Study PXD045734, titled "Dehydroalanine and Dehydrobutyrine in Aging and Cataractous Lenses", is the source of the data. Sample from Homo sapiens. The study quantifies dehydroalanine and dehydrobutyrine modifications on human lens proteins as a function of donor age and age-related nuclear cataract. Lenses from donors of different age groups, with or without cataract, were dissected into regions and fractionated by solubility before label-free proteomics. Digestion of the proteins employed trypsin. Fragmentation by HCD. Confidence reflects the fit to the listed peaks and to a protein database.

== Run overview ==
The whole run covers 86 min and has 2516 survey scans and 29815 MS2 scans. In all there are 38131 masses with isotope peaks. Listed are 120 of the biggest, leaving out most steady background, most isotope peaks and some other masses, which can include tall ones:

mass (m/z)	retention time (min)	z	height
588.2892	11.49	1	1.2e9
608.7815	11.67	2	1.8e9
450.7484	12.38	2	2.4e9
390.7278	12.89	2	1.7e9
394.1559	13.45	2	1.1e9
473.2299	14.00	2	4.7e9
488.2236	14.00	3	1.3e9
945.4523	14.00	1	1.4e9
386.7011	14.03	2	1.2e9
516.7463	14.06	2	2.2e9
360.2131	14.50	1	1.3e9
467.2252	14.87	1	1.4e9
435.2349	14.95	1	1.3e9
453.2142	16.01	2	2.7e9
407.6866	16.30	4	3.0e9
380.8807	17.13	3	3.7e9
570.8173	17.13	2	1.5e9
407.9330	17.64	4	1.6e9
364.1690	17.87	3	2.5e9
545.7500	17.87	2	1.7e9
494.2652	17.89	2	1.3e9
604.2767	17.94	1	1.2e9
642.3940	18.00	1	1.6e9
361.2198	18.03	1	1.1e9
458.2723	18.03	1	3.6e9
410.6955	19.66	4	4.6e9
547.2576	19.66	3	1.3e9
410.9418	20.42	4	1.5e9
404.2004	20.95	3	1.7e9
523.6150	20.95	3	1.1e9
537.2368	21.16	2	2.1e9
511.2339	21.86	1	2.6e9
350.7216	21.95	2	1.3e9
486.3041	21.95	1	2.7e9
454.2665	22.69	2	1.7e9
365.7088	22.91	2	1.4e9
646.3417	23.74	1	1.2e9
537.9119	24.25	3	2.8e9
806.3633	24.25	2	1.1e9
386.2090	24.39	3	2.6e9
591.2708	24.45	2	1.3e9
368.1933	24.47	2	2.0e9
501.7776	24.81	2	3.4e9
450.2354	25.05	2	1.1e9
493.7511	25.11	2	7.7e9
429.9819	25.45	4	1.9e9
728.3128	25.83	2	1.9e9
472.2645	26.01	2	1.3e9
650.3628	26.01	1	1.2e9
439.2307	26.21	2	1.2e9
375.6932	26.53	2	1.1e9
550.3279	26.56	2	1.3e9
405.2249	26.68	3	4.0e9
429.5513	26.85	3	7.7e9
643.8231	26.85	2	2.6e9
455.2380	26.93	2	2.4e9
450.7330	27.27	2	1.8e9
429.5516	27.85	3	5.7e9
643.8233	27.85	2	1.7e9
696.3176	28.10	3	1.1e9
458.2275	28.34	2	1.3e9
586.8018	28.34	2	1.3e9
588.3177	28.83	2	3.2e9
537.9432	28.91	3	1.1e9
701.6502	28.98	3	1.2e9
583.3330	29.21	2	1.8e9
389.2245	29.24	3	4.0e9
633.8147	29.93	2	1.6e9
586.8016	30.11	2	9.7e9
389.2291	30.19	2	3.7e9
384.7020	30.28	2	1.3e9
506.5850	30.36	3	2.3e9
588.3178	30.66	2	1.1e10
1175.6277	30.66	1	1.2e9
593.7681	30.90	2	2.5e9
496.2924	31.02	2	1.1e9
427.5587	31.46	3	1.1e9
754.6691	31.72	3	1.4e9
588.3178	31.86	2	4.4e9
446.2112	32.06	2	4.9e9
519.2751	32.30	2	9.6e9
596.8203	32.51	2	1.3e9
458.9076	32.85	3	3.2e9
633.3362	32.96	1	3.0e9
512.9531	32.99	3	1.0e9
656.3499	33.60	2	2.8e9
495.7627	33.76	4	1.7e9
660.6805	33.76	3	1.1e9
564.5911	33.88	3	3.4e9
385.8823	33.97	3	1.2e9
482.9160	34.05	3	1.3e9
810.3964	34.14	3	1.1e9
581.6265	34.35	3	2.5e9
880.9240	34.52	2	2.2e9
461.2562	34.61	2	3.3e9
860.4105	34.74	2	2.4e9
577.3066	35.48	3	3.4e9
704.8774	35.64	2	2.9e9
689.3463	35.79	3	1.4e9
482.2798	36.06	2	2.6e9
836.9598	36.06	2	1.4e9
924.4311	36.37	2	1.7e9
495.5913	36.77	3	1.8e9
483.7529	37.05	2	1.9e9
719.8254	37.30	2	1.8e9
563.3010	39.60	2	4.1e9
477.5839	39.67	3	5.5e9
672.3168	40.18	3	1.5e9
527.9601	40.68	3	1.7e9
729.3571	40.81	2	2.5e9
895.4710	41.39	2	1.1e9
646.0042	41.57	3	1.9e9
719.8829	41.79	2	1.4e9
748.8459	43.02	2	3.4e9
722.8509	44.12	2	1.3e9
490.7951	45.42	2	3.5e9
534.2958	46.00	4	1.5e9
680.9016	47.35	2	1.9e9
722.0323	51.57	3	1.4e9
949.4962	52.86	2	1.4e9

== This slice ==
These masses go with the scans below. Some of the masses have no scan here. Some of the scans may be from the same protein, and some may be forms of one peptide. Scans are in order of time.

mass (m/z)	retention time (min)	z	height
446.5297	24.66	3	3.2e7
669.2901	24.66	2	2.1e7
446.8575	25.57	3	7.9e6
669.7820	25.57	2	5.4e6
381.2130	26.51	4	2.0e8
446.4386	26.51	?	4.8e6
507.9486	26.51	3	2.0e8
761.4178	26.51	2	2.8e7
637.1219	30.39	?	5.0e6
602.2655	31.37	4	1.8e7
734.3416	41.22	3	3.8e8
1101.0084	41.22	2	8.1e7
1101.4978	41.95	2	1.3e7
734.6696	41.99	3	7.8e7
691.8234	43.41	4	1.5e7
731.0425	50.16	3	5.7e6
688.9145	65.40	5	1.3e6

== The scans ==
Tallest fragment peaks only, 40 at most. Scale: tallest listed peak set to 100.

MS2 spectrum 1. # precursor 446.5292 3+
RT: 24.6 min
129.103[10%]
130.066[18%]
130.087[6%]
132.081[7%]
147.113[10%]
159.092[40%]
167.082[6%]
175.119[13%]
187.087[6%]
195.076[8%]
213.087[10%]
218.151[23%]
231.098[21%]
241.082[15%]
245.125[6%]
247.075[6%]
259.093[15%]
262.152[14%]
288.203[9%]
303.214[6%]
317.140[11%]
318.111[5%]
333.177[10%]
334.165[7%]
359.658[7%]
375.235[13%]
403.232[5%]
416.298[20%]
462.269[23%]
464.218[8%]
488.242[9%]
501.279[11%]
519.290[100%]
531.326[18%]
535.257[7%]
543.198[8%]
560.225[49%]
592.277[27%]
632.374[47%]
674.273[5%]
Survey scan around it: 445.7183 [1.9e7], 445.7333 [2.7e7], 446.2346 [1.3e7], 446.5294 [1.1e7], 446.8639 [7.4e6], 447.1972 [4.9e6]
Candidate sequences:
* RC[Carbamidomethyl]QDWGAMDAK (very high)
Peak annotations: y1 147.113 | y2 218.151 | y3 333.177 | y4 464.218 | y5 535.257 | y6 592.277 | b2 317.140 | b4 560.225 | y1-H2O 129.103 | y1-NH3 130.087 | b4-NH3 543.198 | int(AMD) 318.111 | imm W 159.092

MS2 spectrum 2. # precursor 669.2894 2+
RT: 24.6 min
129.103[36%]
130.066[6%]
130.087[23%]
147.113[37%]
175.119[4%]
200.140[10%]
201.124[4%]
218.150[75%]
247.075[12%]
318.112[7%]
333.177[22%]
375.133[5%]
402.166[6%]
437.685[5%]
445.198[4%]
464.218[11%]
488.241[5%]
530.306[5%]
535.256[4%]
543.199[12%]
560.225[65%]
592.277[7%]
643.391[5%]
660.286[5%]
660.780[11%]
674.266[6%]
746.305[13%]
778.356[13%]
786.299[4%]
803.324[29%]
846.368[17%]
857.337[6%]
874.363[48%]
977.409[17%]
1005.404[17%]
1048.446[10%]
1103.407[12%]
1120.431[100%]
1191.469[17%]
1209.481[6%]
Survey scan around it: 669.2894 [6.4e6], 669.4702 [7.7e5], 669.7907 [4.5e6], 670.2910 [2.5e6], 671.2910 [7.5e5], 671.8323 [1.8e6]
The same neutral mass as scan 1, at another charge and at about the same time. The peaks in common include scan 1's b4, y1, y2, y3, y4, y5 and y6.
Candidate sequences:
* RC[Carbamidomethyl]QDWGAMDAK (very high)
Peak annotations: y1 147.113 | y2 218.150 | y3 333.177 | y4 464.218 | y5 535.256 | y6 592.277 | y7 778.356 | b3 445.198 | b4 560.225 | b5 746.305 | b6 803.324 | b6²⁺ 402.166 | b7 874.363 | b7²⁺ 437.685 | b8 1005.404 | b9 1120.431 | b10 1191.469 | y1-H2O 129.103 | y1-NH3 130.087 | y2-H2O 200.140 | y2-NH3 201.124 | b4-NH3 543.199 | b6-NH3 786.299 | b7-NH3 857.337 | b9-NH3 1103.407 | a7 846.368 | a8 977.409 | prec-H2O²⁺ 660.286 | prec-NH3²⁺ 660.780 | int(MD) 247.075 | int(AMD) 318.112 | int(GAMD) 375.133

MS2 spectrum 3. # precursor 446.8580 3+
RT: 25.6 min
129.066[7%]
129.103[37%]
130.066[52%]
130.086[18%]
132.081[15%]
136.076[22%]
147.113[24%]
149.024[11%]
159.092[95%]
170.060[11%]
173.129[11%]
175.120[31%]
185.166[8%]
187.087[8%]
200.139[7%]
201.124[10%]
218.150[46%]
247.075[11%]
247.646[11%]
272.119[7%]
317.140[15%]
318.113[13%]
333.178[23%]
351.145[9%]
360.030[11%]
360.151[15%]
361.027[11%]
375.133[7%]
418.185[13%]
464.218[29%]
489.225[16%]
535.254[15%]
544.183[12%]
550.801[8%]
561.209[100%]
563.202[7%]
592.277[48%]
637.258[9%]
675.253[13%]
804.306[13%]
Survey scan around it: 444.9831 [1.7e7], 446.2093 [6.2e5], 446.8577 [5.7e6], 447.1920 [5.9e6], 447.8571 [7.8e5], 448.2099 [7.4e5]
Against scan 1, the neutral mass is about 0.99 Da heavier. The peaks in common include scan 1's b2, y1, y2, y3, y4, y5 and y6. Moved by the same mass: that scan's b4 to 561.209.
Candidate sequences:
* RC[Carbamidomethyl]Q[Deamidated]DWGAMDAK (high)
Peak annotations: y1 147.113 | y2 218.150 | y3 333.178 | y4 464.218 | y5 535.254 | y6 592.277 | b2 317.140 | b4 561.209 | b6 804.306 | y1-H2O 129.103 | y1-NH3 130.086 | y2-H2O 200.139 | y2-NH3 201.124 | b4-NH3 544.183 | a3 418.185 | int(GA) 129.066 | int(MD) 247.075 | int(AMD) 318.113 | int(GAMD) 375.133 | imm W 159.092

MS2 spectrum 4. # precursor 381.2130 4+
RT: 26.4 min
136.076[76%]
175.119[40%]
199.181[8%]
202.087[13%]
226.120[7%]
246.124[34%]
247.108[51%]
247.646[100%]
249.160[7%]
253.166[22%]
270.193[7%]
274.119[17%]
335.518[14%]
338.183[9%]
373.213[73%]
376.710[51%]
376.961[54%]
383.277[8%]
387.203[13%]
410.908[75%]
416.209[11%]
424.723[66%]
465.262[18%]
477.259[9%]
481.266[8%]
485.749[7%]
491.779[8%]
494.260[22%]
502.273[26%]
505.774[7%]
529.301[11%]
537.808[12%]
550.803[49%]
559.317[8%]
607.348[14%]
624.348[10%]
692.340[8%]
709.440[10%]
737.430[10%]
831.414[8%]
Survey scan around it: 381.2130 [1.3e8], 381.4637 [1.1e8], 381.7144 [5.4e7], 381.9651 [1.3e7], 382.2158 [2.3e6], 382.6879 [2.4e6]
Candidate sequences:
* QYLLRPQEYRR (very high)
Peak annotations: y1 175.119 | y3²⁺ 247.646 | y6²⁺ 424.723 | y7³⁺ 335.518 | y8²⁺ 559.317 | y8³⁺ 373.213 | y9³⁺ 410.908 | y10³⁺ 465.262 | y3-NH3 477.259 | y6-NH3 831.414 | y6-NH3²⁺ 416.209 | y7-NH3²⁺ 494.260 | y8-NH3²⁺ 550.803 | y9-NH3²⁺ 607.348 | b2-H2O 274.119 | b3-H2O 387.203 | b8-H2O²⁺ 505.774 | prec-H2O⁴⁺ 376.710 | prec-NH3⁴⁺ 376.961 | int(PQ) 226.120 | int(LR) 270.193 | int(LLR) 383.277 | imm Y 136.076

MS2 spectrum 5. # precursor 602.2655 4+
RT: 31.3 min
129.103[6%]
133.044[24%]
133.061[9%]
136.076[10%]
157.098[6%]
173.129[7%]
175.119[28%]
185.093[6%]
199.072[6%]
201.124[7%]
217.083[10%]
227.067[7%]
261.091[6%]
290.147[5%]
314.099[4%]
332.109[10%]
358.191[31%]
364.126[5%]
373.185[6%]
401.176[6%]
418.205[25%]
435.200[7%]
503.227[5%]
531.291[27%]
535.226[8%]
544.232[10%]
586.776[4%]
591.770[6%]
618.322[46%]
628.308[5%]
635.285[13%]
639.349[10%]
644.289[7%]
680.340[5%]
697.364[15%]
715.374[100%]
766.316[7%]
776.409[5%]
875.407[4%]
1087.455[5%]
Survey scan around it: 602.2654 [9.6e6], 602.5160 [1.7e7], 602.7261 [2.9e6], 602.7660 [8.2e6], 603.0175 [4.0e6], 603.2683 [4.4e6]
Candidate sequences:
* EDHKGLM[Oxidation]MELSEDC[Carbamidomethyl]PSIQDR (low)
* EDHKGLMM[Oxidation]ELSEDC[Carbamidomethyl]PSIQDR (low)
Too few site-determining ions to place the modification firmly.
Peak annotations (top candidate): y1 175.119 | y2 290.147 | y3 418.205 | y4 531.291 | y5 618.322 | y6 715.374 | y6²⁺ 358.191 | y7 875.407 | b6 680.340 | b9 1087.455 | b9²⁺ 544.232 | b11²⁺ 644.289 | y3-NH3 401.176 | y6-H2O 697.364 | b2-H2O 227.067 | b3-H2O 364.126 | b9-H2O²⁺ 535.226 | b10-H2O²⁺ 591.770 | b11-H2O²⁺ 635.285 | a2 217.083 | int(PS-CO) 157.098 | int(LS-CO) 173.129 | int(PS) 185.093 | int(LS) 201.124 | int(ME) 261.091 | int(SED-H2O) 314.099 | int(SED) 332.109 | imm C(cam) 133.044

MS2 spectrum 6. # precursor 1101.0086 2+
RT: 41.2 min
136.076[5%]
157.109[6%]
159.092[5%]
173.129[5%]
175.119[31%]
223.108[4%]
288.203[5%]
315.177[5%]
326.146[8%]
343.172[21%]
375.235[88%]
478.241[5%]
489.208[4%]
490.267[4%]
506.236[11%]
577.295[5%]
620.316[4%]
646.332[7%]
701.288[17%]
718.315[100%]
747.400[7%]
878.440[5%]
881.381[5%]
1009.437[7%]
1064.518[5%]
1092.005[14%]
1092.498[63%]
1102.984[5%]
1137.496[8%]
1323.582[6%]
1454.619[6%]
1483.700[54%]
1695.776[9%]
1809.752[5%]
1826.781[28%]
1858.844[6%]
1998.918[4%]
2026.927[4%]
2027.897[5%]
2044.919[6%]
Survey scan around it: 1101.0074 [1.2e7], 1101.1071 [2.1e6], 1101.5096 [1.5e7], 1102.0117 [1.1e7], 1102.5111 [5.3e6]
Candidate sequences:
* RGEYPDYQQWMGLSDSIR (very high)
Peak annotations: y1 175.119 | y2 288.203 | y3 375.235 | y4 490.267 | y5 577.295 | y7 747.400 | y8 878.440 | y9 1064.518 | y12 1483.700 | y14 1695.776 | y15 1858.844 | y17 2044.919 | b3 343.172 | b4 506.236 | b6 718.315 | b7 881.381 | b8 1009.437 | b9 1137.496 | b10 1323.582 | b11 1454.619 | b15 1826.781 | y1-H2O 157.109 | y17-NH3 2027.897 | b3-NH3 326.146 | b4-NH3 489.208 | b6-NH3 701.288 | b15-NH3 1809.752 | a3 315.177 | a4 478.241 | prec-H2O²⁺ 1092.005 | prec-NH3²⁺ 1092.498 | imm Y 136.076 | imm W 159.092

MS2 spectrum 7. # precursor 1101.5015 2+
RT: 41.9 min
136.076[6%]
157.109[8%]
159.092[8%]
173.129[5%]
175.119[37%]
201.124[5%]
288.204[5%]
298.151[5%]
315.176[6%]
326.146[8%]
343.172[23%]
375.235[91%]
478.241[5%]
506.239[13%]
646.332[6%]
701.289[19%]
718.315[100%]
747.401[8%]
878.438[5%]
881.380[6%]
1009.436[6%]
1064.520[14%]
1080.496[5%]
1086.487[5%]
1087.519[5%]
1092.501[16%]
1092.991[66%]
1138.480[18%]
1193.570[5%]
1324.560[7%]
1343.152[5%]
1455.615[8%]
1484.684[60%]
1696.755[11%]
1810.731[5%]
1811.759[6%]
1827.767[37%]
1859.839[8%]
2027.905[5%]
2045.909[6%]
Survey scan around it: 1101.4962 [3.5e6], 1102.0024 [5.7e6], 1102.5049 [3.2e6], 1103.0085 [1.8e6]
Relative to scan 6, this peptide measures about 0.99 Da heavier. The peaks in common include scan 6's b7, b8, y1, y2, y3, y7, y8 and y9. Shifted by that mass: scan 6's b9 to 1138.480, b10 to 1324.560, b11 to 1455.615, b15 to 1827.767, y12 to 1484.684.
Candidate sequences:
* RGEYPDYQQ[Deamidated]WMGLSDSIR (very high)
Peak annotations: y1 175.119 | y2 288.204 | y3 375.235 | y7 747.401 | y8 878.438 | y9 1064.520 | y10 1193.570 | y12 1484.684 | y14 1696.755 | y15 1859.839 | y17 2045.909 | b3 343.172 | b4 506.239 | b6 718.315 | b7 881.380 | b8 1009.436 | b9 1138.480 | b10 1324.560 | b11 1455.615 | b15 1827.767 | y1-H2O 157.109 | b3-NH3 326.146 | b6-NH3 701.289 | b15-NH3 1810.731 | a3 315.176 | a4 478.241 | prec-H2O²⁺ 1092.501 | prec-NH3²⁺ 1092.991 | int(LS-CO) 173.129 | int(LS) 201.124 | imm Y 136.076 | imm W 159.092

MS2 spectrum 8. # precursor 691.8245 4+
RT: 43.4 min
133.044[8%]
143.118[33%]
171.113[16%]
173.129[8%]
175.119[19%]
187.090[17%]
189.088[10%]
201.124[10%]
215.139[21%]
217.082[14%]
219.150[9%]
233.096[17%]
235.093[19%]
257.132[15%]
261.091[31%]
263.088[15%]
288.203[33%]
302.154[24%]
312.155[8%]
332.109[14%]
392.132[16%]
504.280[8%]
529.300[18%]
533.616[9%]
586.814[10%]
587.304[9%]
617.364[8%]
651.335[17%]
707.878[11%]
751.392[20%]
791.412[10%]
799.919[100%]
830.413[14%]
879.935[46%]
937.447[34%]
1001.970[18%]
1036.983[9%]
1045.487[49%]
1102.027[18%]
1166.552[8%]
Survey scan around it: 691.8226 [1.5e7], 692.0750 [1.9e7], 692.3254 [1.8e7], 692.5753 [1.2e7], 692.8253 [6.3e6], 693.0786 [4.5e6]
Candidate sequences:
* GLMMELSEDC[Carbamidomethyl]PSIQ[Deamidated]DRFHLSEIR (very high)
Peak annotations: y1 175.119 | y2 288.203 | y4 504.280 | y5 617.364 | y8²⁺ 529.300 | y9²⁺ 586.814 | y10²⁺ 651.335 | y11²⁺ 707.878 | y12²⁺ 751.392 | y13²⁺ 799.919 | y13³⁺ 533.616 | y14²⁺ 879.935 | y15²⁺ 937.447 | y16²⁺ 1001.970 | y17²⁺ 1045.487 | y18²⁺ 1102.027 | y19²⁺ 1166.552 | b2 171.113 | b3 302.154 | y13-NH3²⁺ 791.412 | y17-NH3²⁺ 1036.983 | a2 143.118 | int(LS-CO) 173.129 | int(SE-CO) 189.088 | int(LS) 201.124 | int(SE) 217.082 | int(ME-CO) 233.096 | int(MM-CO) 235.093 | int(ME) 261.091 | int(MM) 263.088 | int(SED) 332.109 | int(MME) 392.132 | imm C(cam) 133.044

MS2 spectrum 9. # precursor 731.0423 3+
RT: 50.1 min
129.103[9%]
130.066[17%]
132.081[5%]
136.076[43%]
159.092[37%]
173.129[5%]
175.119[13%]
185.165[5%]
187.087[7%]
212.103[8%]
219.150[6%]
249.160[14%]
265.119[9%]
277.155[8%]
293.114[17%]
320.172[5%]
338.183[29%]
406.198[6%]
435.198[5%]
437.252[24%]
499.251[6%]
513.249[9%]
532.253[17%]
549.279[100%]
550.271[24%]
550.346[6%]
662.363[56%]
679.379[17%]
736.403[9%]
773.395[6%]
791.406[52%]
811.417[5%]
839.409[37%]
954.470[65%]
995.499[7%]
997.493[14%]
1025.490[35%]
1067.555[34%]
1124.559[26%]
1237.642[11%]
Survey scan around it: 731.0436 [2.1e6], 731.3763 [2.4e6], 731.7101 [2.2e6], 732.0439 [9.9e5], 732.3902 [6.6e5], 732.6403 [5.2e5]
Candidate sequences:
* SLHVLEGCWVLYELPNYR (very high)
Peak annotations: y1 175.119 | y4 549.279 | y5 662.363 | y6 791.406 | y7 954.470 | y8 1067.555 | b3 338.183 | b4 437.252 | b6 679.379 | b7 736.403 | b8 839.409 | b9 1025.490 | b9²⁺ 513.249 | b10 1124.559 | b11 1237.642 | y3-NH3 435.198 | y4-NH3 532.253 | y6-H2O 773.395 | b3-H2O 320.172 | a2 173.129 | a8 811.417 | a9 997.493 | int(PN) 212.103 | int(LY-CO) 249.160 | int(YE-CO) 265.119 | int(LY) 277.155 | int(YE) 293.114 | int(LYE) 406.198 | imm Y 136.076 | imm W 159.092

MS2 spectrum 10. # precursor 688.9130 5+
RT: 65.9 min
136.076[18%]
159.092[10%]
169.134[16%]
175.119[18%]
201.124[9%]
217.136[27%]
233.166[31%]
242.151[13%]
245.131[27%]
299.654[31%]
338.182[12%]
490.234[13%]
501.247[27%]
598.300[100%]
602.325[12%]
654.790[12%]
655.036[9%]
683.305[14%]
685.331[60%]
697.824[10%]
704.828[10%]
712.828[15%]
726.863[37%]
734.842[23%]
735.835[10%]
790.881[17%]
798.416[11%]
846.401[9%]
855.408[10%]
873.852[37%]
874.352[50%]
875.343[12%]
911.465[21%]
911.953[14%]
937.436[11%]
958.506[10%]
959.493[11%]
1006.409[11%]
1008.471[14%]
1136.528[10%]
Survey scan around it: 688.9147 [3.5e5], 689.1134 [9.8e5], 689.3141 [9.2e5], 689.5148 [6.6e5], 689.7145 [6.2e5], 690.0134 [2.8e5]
Candidate sequences: no peptide assigned

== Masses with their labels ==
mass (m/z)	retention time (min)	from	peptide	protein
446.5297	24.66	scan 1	RC[Carbamidomethyl]QDWGAMDAK	CRYGC
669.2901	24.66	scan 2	RC[Carbamidomethyl]QDWGAMDAK	CRYGC
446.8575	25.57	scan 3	RC[Carbamidomethyl]Q[Deamidated]DWGAMDAK	CRYGC
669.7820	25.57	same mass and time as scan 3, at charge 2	RC[Carbamidomethyl]Q[Deamidated]DWGAMDAK	CRYGC
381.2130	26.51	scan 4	QYLLRPQEYRR	CRYGC
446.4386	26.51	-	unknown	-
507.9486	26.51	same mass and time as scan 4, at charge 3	QYLLRPQEYRR	CRYGC
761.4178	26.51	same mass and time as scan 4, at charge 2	QYLLRPQEYRR	CRYGC
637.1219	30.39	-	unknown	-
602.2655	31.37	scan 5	EDHKGLM[Oxidation]MELSEDC[Carbamidomethyl]PSIQDR (site uncertain)	CRYGC
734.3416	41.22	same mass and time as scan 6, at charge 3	RGEYPDYQQWMGLSDSIR	CRYGC (or a close relative)
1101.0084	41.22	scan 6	RGEYPDYQQWMGLSDSIR	CRYGC (or a close relative)
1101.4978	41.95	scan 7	RGEYPDYQQ[Deamidated]WMGLSDSIR	CRYGC (or a close relative)
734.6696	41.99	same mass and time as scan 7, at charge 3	RGEYPDYQQ[Deamidated]WMGLSDSIR	CRYGC (or a close relative)
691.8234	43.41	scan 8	GLMMELSEDC[Carbamidomethyl]PSIQ[Deamidated]DRFHLSEIR	CRYGC
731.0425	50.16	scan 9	SLHVLEGCWVLYELPNYR	CRYGC
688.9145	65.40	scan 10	unknown	-

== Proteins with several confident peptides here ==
- Scans 1, 2, 3, 4, 5, 6, 7, 8 and 9: 6 peptides of Gamma-crystallin C (CRYGC, P07315). These scans cover residues 60-77, 96-140 and 143-163 of its 174 residues. 1 of the peptides could also come from a close relative.